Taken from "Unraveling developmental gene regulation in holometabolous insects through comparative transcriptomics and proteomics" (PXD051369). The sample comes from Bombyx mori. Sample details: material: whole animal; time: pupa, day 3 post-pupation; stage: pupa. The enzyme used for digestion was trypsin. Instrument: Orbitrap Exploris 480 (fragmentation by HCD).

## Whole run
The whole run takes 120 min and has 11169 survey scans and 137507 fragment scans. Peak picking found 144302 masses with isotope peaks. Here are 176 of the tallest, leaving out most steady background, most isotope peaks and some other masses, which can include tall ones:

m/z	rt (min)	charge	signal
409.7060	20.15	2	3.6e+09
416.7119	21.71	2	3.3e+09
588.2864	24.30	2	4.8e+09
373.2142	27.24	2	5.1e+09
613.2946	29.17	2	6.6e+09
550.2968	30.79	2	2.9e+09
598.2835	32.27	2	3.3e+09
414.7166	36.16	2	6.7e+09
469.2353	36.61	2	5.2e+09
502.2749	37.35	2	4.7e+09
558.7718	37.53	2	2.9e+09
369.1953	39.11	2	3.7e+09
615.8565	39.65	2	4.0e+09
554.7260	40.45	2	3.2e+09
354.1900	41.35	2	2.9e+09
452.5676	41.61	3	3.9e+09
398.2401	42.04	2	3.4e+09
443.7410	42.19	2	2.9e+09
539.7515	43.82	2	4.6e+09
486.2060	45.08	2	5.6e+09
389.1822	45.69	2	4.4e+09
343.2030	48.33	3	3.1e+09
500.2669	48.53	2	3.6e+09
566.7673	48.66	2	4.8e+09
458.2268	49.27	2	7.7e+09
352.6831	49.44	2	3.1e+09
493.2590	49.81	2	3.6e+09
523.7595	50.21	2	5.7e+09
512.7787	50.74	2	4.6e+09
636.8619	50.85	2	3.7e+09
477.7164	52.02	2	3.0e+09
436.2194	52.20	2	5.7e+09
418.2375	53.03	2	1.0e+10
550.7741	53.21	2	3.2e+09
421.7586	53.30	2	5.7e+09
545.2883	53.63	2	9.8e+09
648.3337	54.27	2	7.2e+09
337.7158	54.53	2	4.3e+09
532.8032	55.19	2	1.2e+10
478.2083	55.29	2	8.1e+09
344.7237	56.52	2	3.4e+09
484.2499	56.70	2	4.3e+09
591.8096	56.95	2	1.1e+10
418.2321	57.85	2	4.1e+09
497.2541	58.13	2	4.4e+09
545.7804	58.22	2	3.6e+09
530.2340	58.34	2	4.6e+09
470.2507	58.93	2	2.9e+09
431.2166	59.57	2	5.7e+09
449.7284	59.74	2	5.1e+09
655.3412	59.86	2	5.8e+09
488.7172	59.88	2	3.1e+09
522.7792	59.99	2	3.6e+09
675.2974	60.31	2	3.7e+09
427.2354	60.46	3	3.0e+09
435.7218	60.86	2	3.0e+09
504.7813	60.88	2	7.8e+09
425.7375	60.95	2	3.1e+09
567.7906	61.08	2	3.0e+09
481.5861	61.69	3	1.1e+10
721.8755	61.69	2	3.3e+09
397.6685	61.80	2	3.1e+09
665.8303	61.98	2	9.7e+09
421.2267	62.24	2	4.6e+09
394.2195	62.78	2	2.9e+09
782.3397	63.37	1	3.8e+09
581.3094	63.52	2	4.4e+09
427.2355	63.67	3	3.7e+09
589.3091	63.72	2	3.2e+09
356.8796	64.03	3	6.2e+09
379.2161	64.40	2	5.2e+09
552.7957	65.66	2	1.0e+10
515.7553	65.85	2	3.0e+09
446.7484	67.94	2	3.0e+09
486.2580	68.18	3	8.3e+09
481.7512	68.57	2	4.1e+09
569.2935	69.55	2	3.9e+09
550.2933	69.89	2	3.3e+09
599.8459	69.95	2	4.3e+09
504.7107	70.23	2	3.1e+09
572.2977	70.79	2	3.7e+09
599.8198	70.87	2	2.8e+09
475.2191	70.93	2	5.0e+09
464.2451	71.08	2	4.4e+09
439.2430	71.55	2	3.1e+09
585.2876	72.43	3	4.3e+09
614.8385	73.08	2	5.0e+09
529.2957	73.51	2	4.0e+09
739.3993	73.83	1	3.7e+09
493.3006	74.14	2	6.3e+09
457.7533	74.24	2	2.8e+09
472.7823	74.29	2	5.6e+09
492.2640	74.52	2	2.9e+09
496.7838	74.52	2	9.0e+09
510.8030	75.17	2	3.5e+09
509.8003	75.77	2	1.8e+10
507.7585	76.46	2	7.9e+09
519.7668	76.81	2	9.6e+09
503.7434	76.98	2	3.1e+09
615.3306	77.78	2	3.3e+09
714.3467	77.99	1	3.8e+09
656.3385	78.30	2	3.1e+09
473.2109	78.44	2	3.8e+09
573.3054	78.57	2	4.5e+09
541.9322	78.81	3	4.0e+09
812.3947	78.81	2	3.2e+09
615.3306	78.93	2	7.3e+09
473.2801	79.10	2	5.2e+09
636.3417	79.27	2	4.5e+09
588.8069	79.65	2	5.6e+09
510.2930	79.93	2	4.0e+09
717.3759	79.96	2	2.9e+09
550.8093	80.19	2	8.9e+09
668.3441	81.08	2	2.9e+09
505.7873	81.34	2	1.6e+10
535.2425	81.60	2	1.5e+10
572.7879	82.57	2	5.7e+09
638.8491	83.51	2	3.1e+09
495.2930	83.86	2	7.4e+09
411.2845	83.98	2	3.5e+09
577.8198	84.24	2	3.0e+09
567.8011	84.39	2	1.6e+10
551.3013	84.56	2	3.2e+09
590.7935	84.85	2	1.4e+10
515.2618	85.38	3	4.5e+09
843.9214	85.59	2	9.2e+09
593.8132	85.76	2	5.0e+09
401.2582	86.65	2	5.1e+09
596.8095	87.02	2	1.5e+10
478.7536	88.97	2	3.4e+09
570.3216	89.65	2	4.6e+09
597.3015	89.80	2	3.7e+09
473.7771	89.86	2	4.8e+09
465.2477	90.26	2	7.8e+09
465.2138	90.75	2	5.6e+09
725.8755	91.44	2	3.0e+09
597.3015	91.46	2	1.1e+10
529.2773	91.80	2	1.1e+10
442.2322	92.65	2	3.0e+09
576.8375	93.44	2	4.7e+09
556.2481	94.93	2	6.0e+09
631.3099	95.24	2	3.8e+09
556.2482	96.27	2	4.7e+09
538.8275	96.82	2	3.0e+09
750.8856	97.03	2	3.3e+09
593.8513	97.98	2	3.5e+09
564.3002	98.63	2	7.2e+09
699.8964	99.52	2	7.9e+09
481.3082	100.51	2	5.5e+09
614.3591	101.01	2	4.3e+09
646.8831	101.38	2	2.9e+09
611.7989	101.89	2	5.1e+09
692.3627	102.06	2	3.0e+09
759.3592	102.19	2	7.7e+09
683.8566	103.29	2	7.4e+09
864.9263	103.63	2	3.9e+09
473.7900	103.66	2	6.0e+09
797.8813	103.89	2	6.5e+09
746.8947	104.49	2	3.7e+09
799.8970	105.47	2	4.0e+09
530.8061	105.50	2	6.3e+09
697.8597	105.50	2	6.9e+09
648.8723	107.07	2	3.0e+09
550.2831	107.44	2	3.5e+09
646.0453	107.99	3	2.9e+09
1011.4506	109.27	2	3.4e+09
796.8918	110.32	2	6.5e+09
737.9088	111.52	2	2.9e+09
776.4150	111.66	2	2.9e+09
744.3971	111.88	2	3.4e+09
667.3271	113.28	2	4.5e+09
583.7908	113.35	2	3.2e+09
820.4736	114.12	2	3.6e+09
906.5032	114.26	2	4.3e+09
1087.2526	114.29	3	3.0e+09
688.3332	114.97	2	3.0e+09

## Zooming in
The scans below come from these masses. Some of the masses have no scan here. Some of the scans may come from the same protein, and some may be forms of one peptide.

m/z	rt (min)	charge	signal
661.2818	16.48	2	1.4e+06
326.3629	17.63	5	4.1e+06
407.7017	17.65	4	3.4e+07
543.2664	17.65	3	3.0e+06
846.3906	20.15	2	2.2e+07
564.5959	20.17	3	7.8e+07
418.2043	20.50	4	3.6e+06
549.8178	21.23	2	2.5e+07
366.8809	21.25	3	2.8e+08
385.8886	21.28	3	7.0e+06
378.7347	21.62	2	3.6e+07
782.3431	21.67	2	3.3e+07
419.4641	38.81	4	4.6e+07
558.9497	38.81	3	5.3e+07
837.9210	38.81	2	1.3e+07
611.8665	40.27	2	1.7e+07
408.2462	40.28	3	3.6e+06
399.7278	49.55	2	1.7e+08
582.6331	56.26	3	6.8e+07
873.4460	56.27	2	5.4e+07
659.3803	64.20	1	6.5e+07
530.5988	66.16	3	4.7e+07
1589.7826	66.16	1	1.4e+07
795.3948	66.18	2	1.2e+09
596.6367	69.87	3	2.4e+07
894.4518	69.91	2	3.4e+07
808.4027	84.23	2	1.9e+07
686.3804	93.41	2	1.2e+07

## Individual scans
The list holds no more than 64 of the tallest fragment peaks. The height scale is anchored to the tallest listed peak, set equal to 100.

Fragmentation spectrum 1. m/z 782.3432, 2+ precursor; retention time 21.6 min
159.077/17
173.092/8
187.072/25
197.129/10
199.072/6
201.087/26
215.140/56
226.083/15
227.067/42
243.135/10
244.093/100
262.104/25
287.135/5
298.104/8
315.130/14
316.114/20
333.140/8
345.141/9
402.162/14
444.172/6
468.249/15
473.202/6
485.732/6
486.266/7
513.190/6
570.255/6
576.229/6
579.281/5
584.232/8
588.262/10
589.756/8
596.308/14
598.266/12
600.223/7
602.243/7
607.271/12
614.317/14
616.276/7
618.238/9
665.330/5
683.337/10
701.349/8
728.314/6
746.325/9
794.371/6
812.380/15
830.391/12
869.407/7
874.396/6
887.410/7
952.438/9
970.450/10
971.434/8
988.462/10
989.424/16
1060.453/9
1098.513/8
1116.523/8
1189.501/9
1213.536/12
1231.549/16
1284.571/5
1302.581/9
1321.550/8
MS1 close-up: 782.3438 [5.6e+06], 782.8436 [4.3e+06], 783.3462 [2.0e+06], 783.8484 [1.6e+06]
Peak identities: GT internal = 159.077; AE-CO internal = 173.092; EG internal = 187.072; AE internal = 201.087; a2+ = 215.140; b2+ = 243.135; y2-H2O+ = 244.093; y2+ = 262.104; GTQ internal = 287.135; y3-H2O+ = 315.130; y3-NH3+ = 316.114; y3+ = 333.140; QSE internal = 345.141; QSEG internal = 402.162; QDAE internal = 444.172; b4-H2O+ = 468.249; b9-H2O++ = 485.732; y5+ = 576.229; b5-H2O+ = 596.308; b11-H2O++ = 607.271; b5+ = 614.317; b11++ = 616.276; b6-H2O+ = 683.337; b6+ = 701.349; b7-H2O+ = 812.380; b7+ = 830.391; b8-H2O+ = 869.407; b8+ = 887.410; b9-H2O+ = 970.450; b9-NH3+ = 971.434; b9+ = 988.462; b10-H2O+ = 1098.513; b10+ = 1116.523; b11-H2O+ = 1213.536; b11+ = 1231.549; b12-H2O+ = 1284.571; b12+ = 1302.581; y12+ = 1321.550
Plausible peptides:
#1 EIKDQSEGTQDAEN (0.99)

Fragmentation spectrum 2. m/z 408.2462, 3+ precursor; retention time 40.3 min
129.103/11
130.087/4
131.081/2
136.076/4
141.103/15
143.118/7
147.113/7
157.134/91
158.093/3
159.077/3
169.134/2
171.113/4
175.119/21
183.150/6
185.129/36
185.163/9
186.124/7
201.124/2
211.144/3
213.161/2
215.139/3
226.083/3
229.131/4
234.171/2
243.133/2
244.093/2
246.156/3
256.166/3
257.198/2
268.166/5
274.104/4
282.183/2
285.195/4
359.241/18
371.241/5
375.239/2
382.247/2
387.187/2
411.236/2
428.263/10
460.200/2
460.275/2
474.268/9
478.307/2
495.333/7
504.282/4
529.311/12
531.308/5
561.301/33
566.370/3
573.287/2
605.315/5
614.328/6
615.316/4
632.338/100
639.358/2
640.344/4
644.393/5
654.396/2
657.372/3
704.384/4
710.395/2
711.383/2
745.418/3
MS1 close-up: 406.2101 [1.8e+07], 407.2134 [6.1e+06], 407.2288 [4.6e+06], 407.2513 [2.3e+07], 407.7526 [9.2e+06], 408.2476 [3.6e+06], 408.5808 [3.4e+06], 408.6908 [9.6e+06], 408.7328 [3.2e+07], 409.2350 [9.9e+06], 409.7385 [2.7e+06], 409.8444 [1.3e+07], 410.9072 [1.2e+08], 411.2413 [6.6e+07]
Peak identities: y1-NH3+ = 158.093; y1+ = 175.119; y3++ = 186.124; a2+ = 257.198; b2-NH3+ = 268.166; b2+ = 285.195; y3+ = 371.241; b3+ = 382.247; y4-NH3+ = 411.236; y4+ = 428.263; b4-NH3+ = 478.307; b4+ = 495.333; y5+ = 529.311; b5+ = 566.370; y6-H2O+ = 639.358; y6-NH3+ = 640.344; y6+ = 657.372; y7-H2O+ = 710.395; y7-NH3+ = 711.383
Plausible peptides:
#1 K[+57.0215]VPIAQTGPVR (0.50)
#2 [+57.0215]-KVPIAQTGPVR (0.20)
#3 something else (0.30)

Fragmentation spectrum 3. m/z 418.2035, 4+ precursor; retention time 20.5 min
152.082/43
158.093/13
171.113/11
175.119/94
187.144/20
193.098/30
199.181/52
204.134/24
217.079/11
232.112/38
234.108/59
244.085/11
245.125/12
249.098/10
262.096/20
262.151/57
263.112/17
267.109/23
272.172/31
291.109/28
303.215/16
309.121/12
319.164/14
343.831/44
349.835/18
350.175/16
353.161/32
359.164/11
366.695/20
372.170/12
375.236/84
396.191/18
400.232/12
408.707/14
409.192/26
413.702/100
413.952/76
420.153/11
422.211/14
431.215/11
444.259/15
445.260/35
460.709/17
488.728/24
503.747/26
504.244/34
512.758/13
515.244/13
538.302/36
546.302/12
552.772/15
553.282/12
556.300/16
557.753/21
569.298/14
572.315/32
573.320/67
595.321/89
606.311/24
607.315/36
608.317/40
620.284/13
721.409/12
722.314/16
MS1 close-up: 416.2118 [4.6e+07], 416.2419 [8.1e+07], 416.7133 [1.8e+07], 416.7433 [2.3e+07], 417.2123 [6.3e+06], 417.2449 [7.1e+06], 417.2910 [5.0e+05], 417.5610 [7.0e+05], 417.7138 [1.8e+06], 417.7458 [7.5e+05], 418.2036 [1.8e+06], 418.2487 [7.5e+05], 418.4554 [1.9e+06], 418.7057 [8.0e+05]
Peak identities: a1+ = 152.082; y1-NH3+ = 158.093; y1+ = 175.119; y2-NH3+ = 245.125; EH-H2O internal = 249.098; y2+ = 262.151; EH internal = 267.109; b2-H2O+ = 291.109; b2+ = 309.121; b8+++ = 359.164; y6++ = 366.695; y3+ = 375.236; b6-H2O++ = 396.191; prec-H2O++++ = 413.702; prec-NH3++++ = 413.952; b3-H2O+ = 420.153; y7-H2O++ = 422.211; y7++ = 431.215; b7-H2O++ = 460.709; y8++ = 488.728; y4+ = 538.302; y9++ = 552.772; b9-H2O++ = 557.753; y5+ = 595.321; y10-NH3++ = 608.317
Plausible peptides:
#1 [+42.0106]-HEEKKDEHGYISR (0.85)
#2 something else (0.15)

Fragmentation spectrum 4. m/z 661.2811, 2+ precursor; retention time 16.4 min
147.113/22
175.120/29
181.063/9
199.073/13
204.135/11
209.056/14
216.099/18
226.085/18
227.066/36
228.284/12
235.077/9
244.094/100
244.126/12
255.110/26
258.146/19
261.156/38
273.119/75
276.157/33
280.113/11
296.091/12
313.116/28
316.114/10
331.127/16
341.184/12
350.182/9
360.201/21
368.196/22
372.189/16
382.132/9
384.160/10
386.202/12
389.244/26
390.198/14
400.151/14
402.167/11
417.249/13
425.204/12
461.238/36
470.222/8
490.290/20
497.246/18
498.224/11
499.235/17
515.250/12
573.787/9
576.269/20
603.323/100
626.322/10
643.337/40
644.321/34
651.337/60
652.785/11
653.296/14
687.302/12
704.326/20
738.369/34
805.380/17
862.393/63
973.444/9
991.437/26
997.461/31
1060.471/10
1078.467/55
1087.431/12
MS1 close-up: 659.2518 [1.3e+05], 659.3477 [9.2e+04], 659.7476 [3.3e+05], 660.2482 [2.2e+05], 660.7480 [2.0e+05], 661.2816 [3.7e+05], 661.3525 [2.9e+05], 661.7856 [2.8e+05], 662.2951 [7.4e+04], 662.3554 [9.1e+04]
Peak identities: y1+ = 147.113; a2+ = 216.099; b2-H2O+ = 226.085; b2-NH3+ = 227.066; b2+ = 244.094; y2+ = 261.156; b3-H2O+ = 313.116; DAE internal = 316.114; b3+ = 331.127; y3-H2O+ = 372.189; y3+ = 390.198; QSEG internal = 402.167; y4+ = 461.238; y5+ = 576.269; y6-NH3+ = 687.302; y6+ = 704.326; y7+ = 805.380; y8+ = 862.393; y9+ = 991.437; y10-H2O+ = 1060.471; y10+ = 1078.467
Plausible peptides:
#1 DQSEGTQDAENK (0.99)

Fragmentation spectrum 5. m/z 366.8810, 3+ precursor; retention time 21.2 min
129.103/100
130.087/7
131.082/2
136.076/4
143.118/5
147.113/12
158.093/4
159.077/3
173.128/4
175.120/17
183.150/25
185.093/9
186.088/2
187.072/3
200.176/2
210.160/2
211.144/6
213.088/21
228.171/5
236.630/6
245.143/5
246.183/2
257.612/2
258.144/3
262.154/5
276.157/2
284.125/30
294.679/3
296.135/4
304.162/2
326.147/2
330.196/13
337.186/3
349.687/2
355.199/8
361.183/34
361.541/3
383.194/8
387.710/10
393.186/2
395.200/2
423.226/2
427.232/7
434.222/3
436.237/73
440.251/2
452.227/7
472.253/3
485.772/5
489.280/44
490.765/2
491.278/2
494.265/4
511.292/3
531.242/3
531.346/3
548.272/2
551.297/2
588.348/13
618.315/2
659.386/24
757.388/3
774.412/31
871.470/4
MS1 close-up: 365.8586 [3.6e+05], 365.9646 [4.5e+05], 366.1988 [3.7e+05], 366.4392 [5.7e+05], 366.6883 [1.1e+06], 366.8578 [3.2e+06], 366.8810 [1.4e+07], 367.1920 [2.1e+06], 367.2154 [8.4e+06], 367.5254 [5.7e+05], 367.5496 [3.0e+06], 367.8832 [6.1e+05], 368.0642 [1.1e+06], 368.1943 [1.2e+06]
Peak identities: y1-NH3+ = 158.093; DA-CO internal = 159.077; y1+ = 175.120; PD-CO internal = 185.093; DA internal = 187.072; a2+ = 200.176; b2-H2O+ = 210.160; b2-NH3+ = 211.144; PD internal = 213.088; b2+ = 228.171; y4-NH3++ = 236.630; y4++ = 245.143; PDA internal = 284.125; y5++ = 294.679; y2+ = 304.162; y6++ = 330.196; y3+ = 361.183; VPDA internal = 383.194; y7++ = 387.710; b4-NH3+ = 423.226; y8-H2O++ = 427.232; y8++ = 436.237; b4+ = 440.251; y4-NH3+ = 472.253; y9++ = 485.772; y4+ = 489.280; b5-NH3+ = 494.265; b5+ = 511.292; y5+ = 588.348; y6+ = 659.386; y7-NH3+ = 757.388; y7+ = 774.412; y8+ = 871.470
Plausible peptides:
#1 KVPDAVKGER (0.99)

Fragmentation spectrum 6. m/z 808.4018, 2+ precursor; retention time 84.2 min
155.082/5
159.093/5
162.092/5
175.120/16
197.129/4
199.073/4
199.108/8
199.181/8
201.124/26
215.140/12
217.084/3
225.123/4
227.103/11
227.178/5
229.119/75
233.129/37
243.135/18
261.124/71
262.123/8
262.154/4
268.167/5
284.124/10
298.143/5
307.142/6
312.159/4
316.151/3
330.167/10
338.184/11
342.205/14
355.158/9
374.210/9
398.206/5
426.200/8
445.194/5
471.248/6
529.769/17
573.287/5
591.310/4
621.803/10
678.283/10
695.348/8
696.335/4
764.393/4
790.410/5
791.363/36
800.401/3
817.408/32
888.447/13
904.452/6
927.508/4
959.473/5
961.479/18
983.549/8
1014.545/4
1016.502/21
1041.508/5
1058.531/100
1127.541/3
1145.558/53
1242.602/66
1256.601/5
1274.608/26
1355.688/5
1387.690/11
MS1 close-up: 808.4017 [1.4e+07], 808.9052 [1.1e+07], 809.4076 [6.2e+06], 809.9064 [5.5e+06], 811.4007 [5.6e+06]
Peak identities: a1+ = 162.092; y1+ = 175.120; a2+ = 233.129; b2+ = 261.124; y2+ = 262.154; PEG internal = 284.124; APE internal = 298.143; ETV-H2O internal = 312.159; VES internal = 316.151; ETV internal = 330.167; b3+ = 374.210; PEGAA internal = 426.200; y11++ = 573.287; y5+ = 591.310; y12++ = 621.803; y7+ = 817.408; y8+ = 888.447; y9+ = 959.473; y10+ = 1016.502; y11-H2O+ = 1127.541; y11+ = 1145.558; y12+ = 1242.602; y13+ = 1355.688
Plausible peptides:
#1 [+26.0157]-YALPEGAAPETVESR (0.85)
#2 something else (0.15)

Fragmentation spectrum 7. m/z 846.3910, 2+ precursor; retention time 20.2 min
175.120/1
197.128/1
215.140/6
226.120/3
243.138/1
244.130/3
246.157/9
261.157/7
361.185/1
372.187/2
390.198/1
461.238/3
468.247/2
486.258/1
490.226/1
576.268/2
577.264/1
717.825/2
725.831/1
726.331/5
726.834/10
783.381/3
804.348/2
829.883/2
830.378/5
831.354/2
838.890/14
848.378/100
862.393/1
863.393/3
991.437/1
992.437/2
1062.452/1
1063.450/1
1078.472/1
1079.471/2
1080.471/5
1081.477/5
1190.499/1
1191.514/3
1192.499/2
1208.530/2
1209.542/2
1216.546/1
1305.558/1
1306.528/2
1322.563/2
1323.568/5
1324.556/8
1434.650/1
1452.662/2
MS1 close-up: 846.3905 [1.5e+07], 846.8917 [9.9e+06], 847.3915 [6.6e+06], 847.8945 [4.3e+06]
Against scan 1, the neutral mass is about 128.10 Da heavier. Shared peaks include that scan's b2+. Shifted by that mass: that scan's y2+ to 390.198 (y3+ here), y3+ to 461.238 (y4+ here).
Peak identities: a2+ = 215.140; b2+ = 243.138; y2-NH3+ = 244.130; y2+ = 261.157; y3-H2O+ = 372.187; y3+ = 390.198; y4+ = 461.238; b4-H2O+ = 468.247; b4+ = 486.258; y5+ = 576.268; y8+ = 862.393; y9+ = 991.437; y10+ = 1078.472
Plausible peptides:
#1 EIKDQSEGTQDAENK (0.99)

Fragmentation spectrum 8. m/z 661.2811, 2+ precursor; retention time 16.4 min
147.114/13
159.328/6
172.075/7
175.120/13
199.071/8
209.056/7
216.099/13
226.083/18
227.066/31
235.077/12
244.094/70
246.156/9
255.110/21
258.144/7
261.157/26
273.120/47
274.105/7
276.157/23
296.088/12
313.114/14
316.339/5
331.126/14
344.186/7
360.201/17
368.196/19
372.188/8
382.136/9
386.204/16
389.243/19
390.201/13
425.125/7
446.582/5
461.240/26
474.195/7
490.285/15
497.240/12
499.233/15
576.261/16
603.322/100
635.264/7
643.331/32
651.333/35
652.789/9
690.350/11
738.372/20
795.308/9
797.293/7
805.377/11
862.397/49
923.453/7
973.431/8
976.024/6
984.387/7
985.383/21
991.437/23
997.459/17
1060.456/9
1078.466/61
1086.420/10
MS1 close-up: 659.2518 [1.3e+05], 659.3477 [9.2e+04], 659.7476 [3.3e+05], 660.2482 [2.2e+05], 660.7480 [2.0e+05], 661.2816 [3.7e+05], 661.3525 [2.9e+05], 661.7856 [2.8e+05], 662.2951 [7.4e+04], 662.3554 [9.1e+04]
Same precursor as scan 4 and at about the same time. The peaks in common include scan 4's y2+, y3+, y4+, y5+, y7+, y8+, y9+ and y10+.
Peak identities: y1+ = 147.114; a2+ = 216.099; b2-H2O+ = 226.083; b2-NH3+ = 227.066; b2+ = 244.094; y2+ = 261.157; SEG internal = 274.105; b3-H2O+ = 313.114; b3+ = 331.126; y3-H2O+ = 372.188; y3+ = 390.201; y4+ = 461.240; y5+ = 576.261; y7+ = 805.377; y8+ = 862.397; y9-H2O+ = 973.431; y9+ = 991.437; y10-H2O+ = 1060.456; y10+ = 1078.466
Plausible peptides:
#1 DQSEGTQDAENK (0.99)

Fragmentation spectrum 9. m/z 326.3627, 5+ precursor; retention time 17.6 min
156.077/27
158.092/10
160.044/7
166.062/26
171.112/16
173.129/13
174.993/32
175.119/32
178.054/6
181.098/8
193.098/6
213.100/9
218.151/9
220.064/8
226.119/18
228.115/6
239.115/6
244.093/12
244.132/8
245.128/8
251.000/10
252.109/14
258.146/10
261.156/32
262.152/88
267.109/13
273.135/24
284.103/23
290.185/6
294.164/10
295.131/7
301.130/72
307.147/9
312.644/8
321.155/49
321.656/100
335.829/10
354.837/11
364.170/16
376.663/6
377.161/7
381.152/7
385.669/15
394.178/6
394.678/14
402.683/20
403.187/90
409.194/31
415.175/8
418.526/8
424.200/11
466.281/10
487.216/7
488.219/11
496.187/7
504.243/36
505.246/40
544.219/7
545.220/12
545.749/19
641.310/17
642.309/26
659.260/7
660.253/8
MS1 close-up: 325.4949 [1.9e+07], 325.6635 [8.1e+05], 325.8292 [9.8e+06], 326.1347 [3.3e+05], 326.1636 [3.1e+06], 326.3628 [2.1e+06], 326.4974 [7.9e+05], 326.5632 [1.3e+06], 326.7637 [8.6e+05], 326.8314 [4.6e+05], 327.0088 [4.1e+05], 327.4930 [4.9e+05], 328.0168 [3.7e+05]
Against scan 3, the neutral mass is about 42.01 Da lighter. Shared peaks include scan 3's y1+ and y2+. Moved by the same mass: scan 3's b2+ to 267.109.
Peak identities: y1-NH3+ = 158.092; y1+ = 175.119; a2+ = 239.115; y2-NH3+ = 245.128; y2+ = 262.152; b2+ = 267.109; b9+++ = 364.170; b10+++ = 418.526; b9++ = 545.749
Plausible peptides:
#1 HEEKKDEHGYISR (0.90)

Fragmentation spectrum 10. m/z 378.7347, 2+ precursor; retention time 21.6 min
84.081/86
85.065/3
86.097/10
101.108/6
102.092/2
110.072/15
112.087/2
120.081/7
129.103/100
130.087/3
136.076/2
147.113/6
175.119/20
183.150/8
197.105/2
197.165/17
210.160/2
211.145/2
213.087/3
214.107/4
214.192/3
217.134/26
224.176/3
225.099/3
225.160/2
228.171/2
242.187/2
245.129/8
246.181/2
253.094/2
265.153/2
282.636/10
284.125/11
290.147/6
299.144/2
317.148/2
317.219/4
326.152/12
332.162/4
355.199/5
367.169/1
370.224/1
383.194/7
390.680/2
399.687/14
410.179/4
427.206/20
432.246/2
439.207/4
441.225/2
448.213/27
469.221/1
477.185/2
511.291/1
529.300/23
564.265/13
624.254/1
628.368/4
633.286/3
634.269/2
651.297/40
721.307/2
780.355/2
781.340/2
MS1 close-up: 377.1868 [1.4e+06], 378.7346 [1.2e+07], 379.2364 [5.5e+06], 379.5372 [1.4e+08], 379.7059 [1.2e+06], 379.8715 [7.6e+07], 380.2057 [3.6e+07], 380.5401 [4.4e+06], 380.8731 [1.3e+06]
Relative to scan 5, this peptide measures about 342.17 Da lighter. Recurring here: scan 5's b2+ and b5+. Moved by the same mass: that scan's y4+ to 147.113 (y1+ here), y5+ to 246.181 (y2+ here), y6+ to 317.219 (y3+ here), y7+ to 432.246 (y4+ here), y8+ to 529.300 (y5+ here).
Peak identities: immonium K-NH3 = 84.081; a1+ = 101.108; y1-H2O+ = 129.103; y1-NH3+ = 130.087; y1+ = 147.113; b2-H2O+ = 210.160; b2-NH3+ = 211.145; b2+ = 228.171; y2+ = 246.181; y5++ = 265.153; y3+ = 317.219; prec-NH3++ = 370.224; y4+ = 432.246; b5+ = 511.291; y5+ = 529.300; y6+ = 628.368
Plausible peptides:
#1 KVPDAVK (0.90)

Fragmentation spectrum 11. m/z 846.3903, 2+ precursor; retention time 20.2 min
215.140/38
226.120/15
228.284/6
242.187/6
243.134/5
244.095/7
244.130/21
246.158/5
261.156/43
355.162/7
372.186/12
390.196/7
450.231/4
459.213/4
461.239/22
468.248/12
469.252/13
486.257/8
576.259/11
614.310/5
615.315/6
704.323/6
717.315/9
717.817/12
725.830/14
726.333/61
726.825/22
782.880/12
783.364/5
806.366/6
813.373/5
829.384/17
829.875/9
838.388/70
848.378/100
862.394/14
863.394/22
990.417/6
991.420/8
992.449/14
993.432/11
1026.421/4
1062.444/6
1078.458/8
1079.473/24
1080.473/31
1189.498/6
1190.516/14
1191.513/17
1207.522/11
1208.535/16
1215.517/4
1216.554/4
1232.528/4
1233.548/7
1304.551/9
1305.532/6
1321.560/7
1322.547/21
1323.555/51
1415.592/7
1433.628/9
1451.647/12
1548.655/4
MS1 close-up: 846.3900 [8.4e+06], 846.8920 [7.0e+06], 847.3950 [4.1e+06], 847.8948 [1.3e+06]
Same precursor as scan 7 and at about the same time. The peaks in common include scan 7's b4+, y2+, y3+, y4+, y5+, y8+, y9+ and y10+.
Peak identities: a2+ = 215.140; b2+ = 243.134; y2-NH3+ = 244.130; y2+ = 261.156; y3-H2O+ = 372.186; y3+ = 390.196; y4+ = 461.239; b4-H2O+ = 468.248; b4+ = 486.257; y5+ = 576.259; b5+ = 614.310; y6+ = 704.323; b7-NH3+ = 813.373; y8+ = 862.394; y9+ = 991.420; y10+ = 1078.458; y11-NH3+ = 1189.498; y12+ = 1321.560
Plausible peptides:
#1 EIKDQSEGTQDAENK (0.99)

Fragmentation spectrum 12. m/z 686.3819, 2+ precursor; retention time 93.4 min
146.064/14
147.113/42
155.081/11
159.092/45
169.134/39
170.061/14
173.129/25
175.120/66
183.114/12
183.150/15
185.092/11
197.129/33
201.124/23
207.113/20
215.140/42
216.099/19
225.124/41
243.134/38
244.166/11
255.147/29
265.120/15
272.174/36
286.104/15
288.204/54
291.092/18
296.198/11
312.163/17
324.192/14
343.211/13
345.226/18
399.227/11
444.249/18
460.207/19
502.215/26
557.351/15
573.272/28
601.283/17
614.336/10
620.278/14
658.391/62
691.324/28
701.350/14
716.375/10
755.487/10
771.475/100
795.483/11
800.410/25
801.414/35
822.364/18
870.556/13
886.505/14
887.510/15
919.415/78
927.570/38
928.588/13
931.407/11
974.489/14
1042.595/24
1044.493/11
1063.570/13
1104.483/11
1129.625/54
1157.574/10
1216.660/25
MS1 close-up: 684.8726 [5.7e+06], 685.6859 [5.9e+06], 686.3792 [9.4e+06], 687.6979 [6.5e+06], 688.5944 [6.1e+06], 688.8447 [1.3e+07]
Peak identities: y1+ = 175.120; a2+ = 215.140; b2-H2O+ = 225.124; b2+ = 243.134; y2-NH3+ = 255.147; y2+ = 272.174; y3+ = 343.211; b5+ = 502.215; y5+ = 557.351; b6+ = 601.283; y6+ = 658.391; y7+ = 771.475; y8+ = 870.556; y9+ = 927.570; y10+ = 1042.595; y11+ = 1129.625; y12+ = 1216.660
Plausible peptides:
#1 [+42.0106]-LSSDGVLTITAPR (0.85)
#2 something else (0.15)

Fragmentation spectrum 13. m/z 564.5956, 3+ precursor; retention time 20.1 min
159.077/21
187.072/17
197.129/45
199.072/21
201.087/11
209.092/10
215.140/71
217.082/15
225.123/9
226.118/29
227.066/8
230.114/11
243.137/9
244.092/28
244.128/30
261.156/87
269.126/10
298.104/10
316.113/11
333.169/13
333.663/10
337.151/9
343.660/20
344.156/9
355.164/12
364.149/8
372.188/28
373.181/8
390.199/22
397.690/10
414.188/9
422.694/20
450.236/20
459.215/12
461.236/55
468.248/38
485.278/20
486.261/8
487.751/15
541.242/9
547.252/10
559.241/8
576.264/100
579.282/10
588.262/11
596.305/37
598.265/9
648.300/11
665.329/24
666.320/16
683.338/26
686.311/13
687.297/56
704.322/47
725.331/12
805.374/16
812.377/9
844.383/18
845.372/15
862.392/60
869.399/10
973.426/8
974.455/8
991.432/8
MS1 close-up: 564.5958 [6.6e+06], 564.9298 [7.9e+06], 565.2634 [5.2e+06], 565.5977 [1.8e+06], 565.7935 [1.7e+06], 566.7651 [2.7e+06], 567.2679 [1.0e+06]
The same neutral mass as scan 11, in a different charge state and at about the same time. The peaks in common include scan 11's b4+, y2+, y3+, y4+, y5+, y6+, y8+ and y9+.
Peak identities: GT internal = 159.077; EG internal = 187.072; SE-H2O internal = 199.072; AE internal = 201.087; a2+ = 215.140; SE internal = 217.082; b2-H2O+ = 225.123; TQ internal = 230.114; b2+ = 243.137; DQ internal = 244.092; y2-NH3+ = 244.128; y2+ = 261.156; DAE-H2O internal = 298.104; DAE internal = 316.113; y6-H2O++ = 343.660; y6-NH3++ = 344.156; y3-H2O+ = 372.188; y3+ = 390.199; y8-H2O++ = 422.694; y4+ = 461.236; b4-H2O+ = 468.248; b4+ = 486.261; y5-NH3+ = 559.241; y5+ = 576.264; b5-H2O+ = 596.305; b6-H2O+ = 683.338; y6-H2O+ = 686.311; y6-NH3+ = 687.297; y6+ = 704.322; y13++ = 725.331; y7+ = 805.374; b7-H2O+ = 812.377; y8-H2O+ = 844.383; y8-NH3+ = 845.372; y8+ = 862.392; b8-H2O+ = 869.399; y9-H2O+ = 973.426; y9+ = 991.432
Plausible peptides:
#1 EIKDQSEGTQDAENK (0.99)

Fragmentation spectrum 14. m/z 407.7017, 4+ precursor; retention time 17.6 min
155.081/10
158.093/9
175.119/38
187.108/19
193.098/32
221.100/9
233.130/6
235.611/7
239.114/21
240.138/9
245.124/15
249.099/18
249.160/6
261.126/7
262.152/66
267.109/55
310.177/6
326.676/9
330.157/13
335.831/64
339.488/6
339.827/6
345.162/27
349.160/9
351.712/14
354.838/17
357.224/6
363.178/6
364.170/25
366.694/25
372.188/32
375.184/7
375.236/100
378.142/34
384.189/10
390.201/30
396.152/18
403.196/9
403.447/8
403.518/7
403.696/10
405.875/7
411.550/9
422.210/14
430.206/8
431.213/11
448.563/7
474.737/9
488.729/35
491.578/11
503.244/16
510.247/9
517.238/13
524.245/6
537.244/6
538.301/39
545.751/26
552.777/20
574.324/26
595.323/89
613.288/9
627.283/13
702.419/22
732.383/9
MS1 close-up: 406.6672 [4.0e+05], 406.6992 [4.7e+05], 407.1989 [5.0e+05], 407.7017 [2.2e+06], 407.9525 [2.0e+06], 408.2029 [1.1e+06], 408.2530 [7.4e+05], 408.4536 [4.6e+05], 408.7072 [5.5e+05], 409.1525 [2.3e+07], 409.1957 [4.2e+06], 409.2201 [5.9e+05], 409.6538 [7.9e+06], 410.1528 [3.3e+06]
Same neutral mass as scan 9, at another charge and at about the same time. Recurring here: scan 9's b2+, b9++, b9+++, y1+ and y2+.
Peak identities: y1-NH3+ = 158.093; y1+ = 175.119; a2+ = 239.114; y2-NH3+ = 245.124; b2-H2O+ = 249.099; y2+ = 262.152; b2+ = 267.109; b5++ = 326.676; b8+++ = 345.162; y3-H2O+ = 357.224; b9+++ = 364.170; y6++ = 366.694; b6-H2O++ = 375.184; y3+ = 375.236; b3-H2O+ = 378.142; b6++ = 384.189; b3+ = 396.152; prec-H2O++++ = 403.196; prec-NH3++++ = 403.447; prec-NH3++++ isotope = 403.696; y10+++ = 411.550; y7-H2O++ = 422.210; y7++ = 431.213; y8++ = 488.729; b8++ = 517.238; b4+ = 524.245; y4+ = 538.301; b9++ = 545.751; y9++ = 552.777; y5+ = 595.323; b10++ = 627.283; y6+ = 732.383
Plausible peptides:
#1 HEEKKDEHGYISR (0.99)

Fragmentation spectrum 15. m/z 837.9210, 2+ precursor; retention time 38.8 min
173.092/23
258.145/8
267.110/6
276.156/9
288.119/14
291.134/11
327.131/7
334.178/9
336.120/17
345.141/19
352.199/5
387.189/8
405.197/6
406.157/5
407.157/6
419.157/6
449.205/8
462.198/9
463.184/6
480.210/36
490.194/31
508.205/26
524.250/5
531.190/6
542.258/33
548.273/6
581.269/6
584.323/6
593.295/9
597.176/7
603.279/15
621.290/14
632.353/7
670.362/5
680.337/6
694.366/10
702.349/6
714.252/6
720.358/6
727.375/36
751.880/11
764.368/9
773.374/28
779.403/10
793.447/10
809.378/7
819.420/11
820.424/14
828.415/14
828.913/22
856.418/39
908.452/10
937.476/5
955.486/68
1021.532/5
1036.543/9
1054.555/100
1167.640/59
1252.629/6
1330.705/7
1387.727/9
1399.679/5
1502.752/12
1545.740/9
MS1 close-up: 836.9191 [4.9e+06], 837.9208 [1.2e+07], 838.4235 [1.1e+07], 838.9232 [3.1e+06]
Peak identities: b2+ = 173.092; y2-H2O+ = 258.145; HE internal = 267.110; y2+ = 276.156; b3+ = 288.119; b4-H2O+ = 327.131; GYI internal = 334.178; DGY internal = 336.120; b4+ = 345.141; y3-H2O+ = 387.189; y3+ = 405.197; ADGY internal = 407.157; DGYI internal = 449.205; a5+ = 480.210; b5-H2O+ = 490.194; b5+ = 508.205; y4-H2O+ = 524.250; y4+ = 542.258; y10++ = 584.323; a6+ = 593.295; b6-H2O+ = 603.279; b6+ = 621.290; y12++ = 694.366; b7-H2O+ = 702.349; b7+ = 720.358; y6+ = 727.375; y13++ = 751.880; b8+ = 819.420; prec-H2O++ = 828.913; y7+ = 856.418; y8-H2O+ = 937.476; y8+ = 955.486; y9-H2O+ = 1036.543; y9+ = 1054.555; y10+ = 1167.640; b12-H2O+ = 1252.629; y11+ = 1330.705; y12+ = 1387.727; b13+ = 1399.679; y13+ = 1502.752
Plausible peptides:
#1 TADGYIVVEGKHEEK (0.99)

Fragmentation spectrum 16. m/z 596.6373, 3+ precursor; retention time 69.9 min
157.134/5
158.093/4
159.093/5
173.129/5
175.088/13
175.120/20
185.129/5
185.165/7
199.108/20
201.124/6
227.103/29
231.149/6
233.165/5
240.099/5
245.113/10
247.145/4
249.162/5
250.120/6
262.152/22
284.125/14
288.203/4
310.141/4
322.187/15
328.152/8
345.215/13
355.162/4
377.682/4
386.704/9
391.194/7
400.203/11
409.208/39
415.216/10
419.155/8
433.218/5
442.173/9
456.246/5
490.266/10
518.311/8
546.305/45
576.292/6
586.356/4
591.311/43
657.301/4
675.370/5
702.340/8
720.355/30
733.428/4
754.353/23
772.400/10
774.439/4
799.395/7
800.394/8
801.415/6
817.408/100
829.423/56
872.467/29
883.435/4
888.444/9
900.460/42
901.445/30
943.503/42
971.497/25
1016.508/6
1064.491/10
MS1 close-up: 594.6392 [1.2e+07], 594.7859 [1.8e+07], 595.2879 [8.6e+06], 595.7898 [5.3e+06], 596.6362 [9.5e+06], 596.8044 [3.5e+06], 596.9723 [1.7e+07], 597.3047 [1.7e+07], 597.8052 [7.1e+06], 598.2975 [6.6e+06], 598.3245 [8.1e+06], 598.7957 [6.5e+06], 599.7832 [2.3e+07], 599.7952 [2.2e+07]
Relative to scan 6, this peptide measures about 172.10 Da heavier. Shared peaks include scan 6's y1+, y2+, y5+, y7+, y8+ and y10+. Shifted by that mass: scan 6's b2+ to 433.218 (b3+ here), b3+ to 546.305 (b4+ here).
Peak identities: AL-CO internal = 157.134; y1-NH3+ = 158.093; TV-CO internal = 173.129; y1+ = 175.120; AL internal = 185.129; PE-CO internal = 199.108; TV internal = 201.124; PE internal = 227.103; y2+ = 262.152; PEG internal = 284.125; PET-H2O internal = 310.141; b5++ = 322.187; PET internal = 328.152; PEGA internal = 355.162; b6++ = 386.704; y3+ = 391.194; y7-H2O++ = 400.203; y7++ = 409.208; b7++ = 415.216; b3+ = 433.218; y4+ = 490.266; a4+ = 518.311; b4+ = 546.305; y5+ = 591.311; y6-H2O+ = 702.340; y6+ = 720.355; b6+ = 772.400; y7-H2O+ = 799.395; y7+ = 817.408; b7+ = 829.423; a8+ = 872.467; b8-NH3+ = 883.435; y8+ = 888.444; b8+ = 900.460; a9+ = 943.503; b9+ = 971.497; y10+ = 1016.508
Plausible peptides:
#1 [+42.0106]-RYALPEGAAPETVESR (0.85)
#2 something else (0.15)

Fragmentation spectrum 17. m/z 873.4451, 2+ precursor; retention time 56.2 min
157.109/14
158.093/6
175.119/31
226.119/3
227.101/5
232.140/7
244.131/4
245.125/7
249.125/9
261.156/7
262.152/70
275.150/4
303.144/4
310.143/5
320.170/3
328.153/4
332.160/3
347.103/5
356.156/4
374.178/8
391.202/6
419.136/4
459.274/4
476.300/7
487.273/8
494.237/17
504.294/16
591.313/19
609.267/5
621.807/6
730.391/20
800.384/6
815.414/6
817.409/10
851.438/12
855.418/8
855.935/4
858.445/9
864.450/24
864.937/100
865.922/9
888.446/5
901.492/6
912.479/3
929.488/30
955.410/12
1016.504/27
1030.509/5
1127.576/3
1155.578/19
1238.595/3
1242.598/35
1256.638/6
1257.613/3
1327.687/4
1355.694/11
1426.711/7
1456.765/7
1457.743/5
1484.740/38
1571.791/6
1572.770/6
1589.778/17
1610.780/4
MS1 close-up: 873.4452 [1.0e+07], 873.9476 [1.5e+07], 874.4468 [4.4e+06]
Against scan 16, this peptide measures about 42.01 Da lighter. Shared peaks include that scan's y1+, y2+, y5+, y7+, y8+ and y10+. Moved by the same mass: that scan's b3+ to 391.202, b4+ to 504.294, b6+ to 730.391, b8+ to 858.445, b9+ to 929.488.
Peak identities: y1-H2O+ = 157.109; y1-NH3+ = 158.093; y1+ = 175.119; PE internal = 227.101; y2-NH3+ = 245.125; y2+ = 262.152; b2-NH3+ = 303.144; PET-H2O internal = 310.143; b2+ = 320.170; PET internal = 328.153; b3-NH3+ = 374.178; b3+ = 391.202; a4+ = 476.300; b4-NH3+ = 487.273; b4+ = 504.294; y5+ = 591.313; y12++ = 621.807; b6+ = 730.391; y7-NH3+ = 800.384; y7+ = 817.409; b8+ = 858.445; prec-H2O++ = 864.450; prec-NH3++ = 864.937; y8+ = 888.446; a9+ = 901.492; b9+ = 929.488; y10+ = 1016.504; b11+ = 1155.578; b12-H2O+ = 1238.595; y12+ = 1242.598; b12+ = 1256.638; b13+ = 1355.694; y14+ = 1426.711; b14+ = 1484.740; b15+ = 1571.791; y15-NH3+ = 1572.770; y15+ = 1589.778
Plausible peptides:
#1 RYALPEGAAPETVESR (0.99)

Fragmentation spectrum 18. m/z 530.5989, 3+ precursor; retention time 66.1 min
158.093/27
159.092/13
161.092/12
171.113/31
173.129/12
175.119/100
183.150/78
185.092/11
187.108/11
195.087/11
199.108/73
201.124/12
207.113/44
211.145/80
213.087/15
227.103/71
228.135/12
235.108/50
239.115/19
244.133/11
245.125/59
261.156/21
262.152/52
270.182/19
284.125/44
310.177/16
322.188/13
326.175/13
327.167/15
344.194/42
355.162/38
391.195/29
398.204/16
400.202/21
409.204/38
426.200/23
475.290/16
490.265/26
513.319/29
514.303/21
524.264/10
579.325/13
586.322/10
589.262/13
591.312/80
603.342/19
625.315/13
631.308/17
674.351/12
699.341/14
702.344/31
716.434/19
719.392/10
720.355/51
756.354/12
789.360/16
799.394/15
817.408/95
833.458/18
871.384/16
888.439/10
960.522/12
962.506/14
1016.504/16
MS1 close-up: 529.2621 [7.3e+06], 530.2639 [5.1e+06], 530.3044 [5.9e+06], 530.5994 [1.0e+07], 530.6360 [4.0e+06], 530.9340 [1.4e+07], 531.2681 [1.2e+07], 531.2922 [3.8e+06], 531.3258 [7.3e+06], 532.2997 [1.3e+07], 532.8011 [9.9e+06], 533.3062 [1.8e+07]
Relative to scan 6, the neutral mass is about 26.01 Da lighter. Shared peaks include that scan's y1+, y2+, y5+, y7+, y8+ and y10+. Moved by the same mass: scan 6's b2+ to 235.108.
Peak identities: y1-NH3+ = 158.093; TV-CO internal = 173.129; y1+ = 175.119; LP-CO internal = 183.150; PE-CO internal = 199.108; TV internal = 201.124; a2+ = 207.113; LP internal = 211.145; PE internal = 227.103; b2+ = 235.108; y2-NH3+ = 245.125; y2+ = 262.152; PEG internal = 284.125; PEGA internal = 355.162; y3+ = 391.195; y7-H2O++ = 400.202; y7++ = 409.204; PEGAA internal = 426.200; y4+ = 490.265; y5+ = 591.312; b6+ = 631.308; a7+ = 674.351; b7+ = 702.344; y6+ = 720.355; y7-H2O+ = 799.394; y7+ = 817.408; y8+ = 888.439; y10+ = 1016.504
Plausible peptides:
#1 YALPEGAAPETVESR (0.99)

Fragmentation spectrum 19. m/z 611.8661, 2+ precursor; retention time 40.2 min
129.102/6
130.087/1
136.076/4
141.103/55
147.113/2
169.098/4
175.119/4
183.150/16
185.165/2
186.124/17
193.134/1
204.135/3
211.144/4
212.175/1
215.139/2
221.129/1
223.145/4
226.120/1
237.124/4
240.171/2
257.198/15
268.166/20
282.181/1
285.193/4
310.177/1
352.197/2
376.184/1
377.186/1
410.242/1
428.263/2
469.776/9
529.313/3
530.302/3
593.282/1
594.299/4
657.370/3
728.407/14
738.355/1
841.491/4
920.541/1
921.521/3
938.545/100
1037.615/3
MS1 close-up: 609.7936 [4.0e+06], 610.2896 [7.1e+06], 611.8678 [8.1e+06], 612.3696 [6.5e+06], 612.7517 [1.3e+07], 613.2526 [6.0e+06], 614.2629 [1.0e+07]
Peak identities: y1+ = 175.119; PI-CO internal = 183.150; PI internal = 211.144; a2+ = 257.198; b2-NH3+ = 268.166; PIA internal = 282.181; b2+ = 285.193; PIAQ internal = 410.242; y4+ = 428.263; y9++ = 469.776; y5+ = 529.313; y6+ = 657.370; y7+ = 728.407; y8+ = 841.491; y9-H2O+ = 920.541; y9-NH3+ = 921.521; y9+ = 938.545; y10+ = 1037.615
Plausible peptides:
#1 K[+57.0215]VPIAQTGPVR (0.70)
#2 [+57.0215]-KVPIAQTGPVR (0.20)

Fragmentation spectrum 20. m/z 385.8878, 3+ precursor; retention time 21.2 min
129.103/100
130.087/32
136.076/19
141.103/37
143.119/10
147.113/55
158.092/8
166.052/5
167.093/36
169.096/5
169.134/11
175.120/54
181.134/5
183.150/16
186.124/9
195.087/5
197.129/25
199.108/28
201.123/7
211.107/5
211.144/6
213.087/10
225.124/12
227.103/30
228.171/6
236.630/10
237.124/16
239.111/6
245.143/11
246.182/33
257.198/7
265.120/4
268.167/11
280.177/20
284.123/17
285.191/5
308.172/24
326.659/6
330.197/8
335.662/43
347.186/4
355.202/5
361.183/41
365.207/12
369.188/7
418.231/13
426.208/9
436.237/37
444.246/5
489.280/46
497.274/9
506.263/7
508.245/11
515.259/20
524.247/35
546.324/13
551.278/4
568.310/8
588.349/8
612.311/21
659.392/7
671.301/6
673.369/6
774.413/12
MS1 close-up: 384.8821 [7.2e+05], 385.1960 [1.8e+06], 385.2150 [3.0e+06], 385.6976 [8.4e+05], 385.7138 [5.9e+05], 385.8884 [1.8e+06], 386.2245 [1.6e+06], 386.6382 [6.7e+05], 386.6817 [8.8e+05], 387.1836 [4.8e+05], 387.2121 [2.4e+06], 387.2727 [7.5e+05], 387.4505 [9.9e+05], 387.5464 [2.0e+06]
Against scan 5, the neutral mass is about 57.02 Da heavier. The peaks in common include that scan's y3+, y4+, y4++, y5+, y6+, y6++, y7+ and y8++. Moved by the same mass: scan 5's b2+ to 285.191, b4+ to 497.274, b5+ to 568.310.
Peak identities: y1-NH3+ = 158.092; y1+ = 175.120; y4-NH3++ = 236.630; y4++ = 245.143; a2+ = 257.198; b2-NH3+ = 268.167; PDA internal = 284.123; b2+ = 285.191; y6++ = 330.197; y3+ = 361.183; y8++ = 436.237; y4+ = 489.280; b4+ = 497.274; b5+ = 568.310; y5+ = 588.349; y6+ = 659.392; y7+ = 774.413
Plausible peptides:
#1 K[+57.0215]VPDAVKGER (0.80)
#2 [+57.0215]-KVPDAVKGER (0.05)
#3 something else (0.15)

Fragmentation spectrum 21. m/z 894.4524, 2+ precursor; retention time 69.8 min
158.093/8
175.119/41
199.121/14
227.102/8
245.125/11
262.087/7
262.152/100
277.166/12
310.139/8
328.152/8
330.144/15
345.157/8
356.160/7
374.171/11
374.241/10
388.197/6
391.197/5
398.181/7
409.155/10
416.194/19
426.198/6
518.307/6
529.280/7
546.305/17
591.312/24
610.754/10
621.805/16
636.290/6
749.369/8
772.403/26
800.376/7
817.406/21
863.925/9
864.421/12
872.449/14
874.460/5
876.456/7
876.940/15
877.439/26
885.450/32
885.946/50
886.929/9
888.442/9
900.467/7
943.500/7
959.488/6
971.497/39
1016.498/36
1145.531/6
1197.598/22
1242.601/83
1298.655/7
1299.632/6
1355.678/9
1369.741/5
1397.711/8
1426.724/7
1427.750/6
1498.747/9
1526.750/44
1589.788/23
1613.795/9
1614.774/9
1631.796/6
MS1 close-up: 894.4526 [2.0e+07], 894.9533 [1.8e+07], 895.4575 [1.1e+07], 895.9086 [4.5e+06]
The same neutral mass as scan 16, at another charge and at about the same time. The peaks in common include scan 16's b9+, y1+, y2+, y3+, y5+, y7+, y8+ and y10+.
Peak identities: y1-NH3+ = 158.093; y1+ = 175.119; b1+ = 199.121; PE internal = 227.102; y2-NH3+ = 245.125; y2+ = 262.152; PET-H2O internal = 310.139; PET internal = 328.152; b2-NH3+ = 345.157; y3-NH3+ = 374.171; y3+ = 391.197; b3-NH3+ = 416.194; PEGAA internal = 426.198; a4+ = 518.307; b4-NH3+ = 529.280; b4+ = 546.305; y5+ = 591.312; y12++ = 621.805; b6+ = 772.403; y7-NH3+ = 800.376; y7+ = 817.406; prec-H2O++ = 885.450; prec-NH3++ = 885.946; y8+ = 888.442; b8+ = 900.467; a9+ = 943.500; y9+ = 959.488; b9+ = 971.497; y10+ = 1016.498; y11+ = 1145.531; b11+ = 1197.598; y12+ = 1242.601; b12+ = 1298.655; y13+ = 1355.678; b13+ = 1397.711; y14+ = 1426.724; b14+ = 1526.750; y15+ = 1589.788; b15+ = 1613.795
Plausible peptides:
#1 [+42.0106]-RYALPEGAAPETVESR (0.90)

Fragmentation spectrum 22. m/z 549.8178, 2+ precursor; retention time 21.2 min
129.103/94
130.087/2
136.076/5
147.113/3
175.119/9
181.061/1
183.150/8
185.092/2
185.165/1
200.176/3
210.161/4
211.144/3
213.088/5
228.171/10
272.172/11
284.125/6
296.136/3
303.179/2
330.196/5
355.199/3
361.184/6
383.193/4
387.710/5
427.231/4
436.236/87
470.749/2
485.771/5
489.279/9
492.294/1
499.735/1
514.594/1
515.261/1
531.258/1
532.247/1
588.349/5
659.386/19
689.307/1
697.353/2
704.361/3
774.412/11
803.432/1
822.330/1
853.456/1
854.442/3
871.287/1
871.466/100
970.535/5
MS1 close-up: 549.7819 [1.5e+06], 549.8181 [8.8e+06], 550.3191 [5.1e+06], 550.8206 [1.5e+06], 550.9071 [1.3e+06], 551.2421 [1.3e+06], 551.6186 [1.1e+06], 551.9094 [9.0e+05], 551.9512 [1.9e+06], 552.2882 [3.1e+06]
Same neutral mass as scan 5, at another charge and at about the same time. Shared peaks include scan 5's y5+, y6+, y6++, y7+, y7++, y8+, y8++ and y9++.
Peak identities: y1+ = 175.119; PD-CO internal = 185.092; a2+ = 200.176; b2-H2O+ = 210.161; b2-NH3+ = 211.144; PD internal = 213.088; b2+ = 228.171; PDA internal = 284.125; y6++ = 330.196; y3+ = 361.184; VPDA internal = 383.193; y7++ = 387.710; y8-H2O++ = 427.231; y8++ = 436.236; y9++ = 485.771; y4+ = 489.279; y5+ = 588.349; y6+ = 659.386; y7+ = 774.412; y8-H2O+ = 853.456; y8-NH3+ = 854.442; y8+ = 871.466; y9+ = 970.535
Plausible peptides:
#1 KVPDAVKGER (0.99)

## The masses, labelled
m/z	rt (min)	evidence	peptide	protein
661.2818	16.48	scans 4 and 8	DQSEGTQDAENK	Hsp20.8A
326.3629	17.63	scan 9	HEEKKDEHGYISR	Hsp20.8A
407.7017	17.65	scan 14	HEEKKDEHGYISR	Hsp20.8A
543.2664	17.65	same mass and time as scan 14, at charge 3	HEEKKDEHGYISR	Hsp20.8A
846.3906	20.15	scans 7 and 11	EIKDQSEGTQDAENK	Hsp20.8A
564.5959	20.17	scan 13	EIKDQSEGTQDAENK	Hsp20.8A
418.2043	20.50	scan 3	[+42.0106]-HEEKKDEHGYISR	Hsp20.8A
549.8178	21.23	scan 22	KVPDAVKGER	Hsp20.8A
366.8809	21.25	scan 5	KVPDAVKGER	Hsp20.8A
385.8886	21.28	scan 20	K[+57.0215]VPDAVKGER (site uncertain)	Hsp20.8A
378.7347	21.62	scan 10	KVPDAVK	Hsp20.8A
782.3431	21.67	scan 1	EIKDQSEGTQDAEN	Hsp20.8A
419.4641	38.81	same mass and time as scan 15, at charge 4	TADGYIVVEGKHEEK	Hsp20.8A
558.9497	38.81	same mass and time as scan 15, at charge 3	TADGYIVVEGKHEEK	Hsp20.8A
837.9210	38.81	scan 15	TADGYIVVEGKHEEK	Hsp20.8A
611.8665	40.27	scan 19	K[+57.0215]VPIAQTGPVR (site uncertain)	Hsp20.8A
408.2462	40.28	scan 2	K[+57.0215]VPIAQTGPVR (only a guess)	Hsp20.8A, if the peptide is right
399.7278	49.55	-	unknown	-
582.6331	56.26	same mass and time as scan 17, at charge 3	RYALPEGAAPETVESR	Hsp20.8A
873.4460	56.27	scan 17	RYALPEGAAPETVESR	Hsp20.8A
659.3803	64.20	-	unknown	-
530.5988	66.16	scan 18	YALPEGAAPETVESR	Hsp20.8A
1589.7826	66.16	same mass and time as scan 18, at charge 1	YALPEGAAPETVESR	Hsp20.8A
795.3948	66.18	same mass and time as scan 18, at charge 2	YALPEGAAPETVESR	Hsp20.8A
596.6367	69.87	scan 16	[+42.0106]-RYALPEGAAPETVESR	Hsp20.8A
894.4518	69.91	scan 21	[+42.0106]-RYALPEGAAPETVESR	Hsp20.8A
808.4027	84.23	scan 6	[+26.0157]-YALPEGAAPETVESR	Hsp20.8A
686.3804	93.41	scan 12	[+42.0106]-LSSDGVLTITAPR	Hsp20.8A

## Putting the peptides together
- Scans 1, 3, 4, 5, 6, 7, 8, 9, 10, 11, 12, 13, 14, 15, 16, 17, 18, 19, 20, 21 and 22: 11 peptides of Heat shock protein 20.8 (Hsp20.8A, Q9GN07). These scans cover residues 93-116, 121-170 and 172-186 of its 186 residues. Scan 2 may belong here too.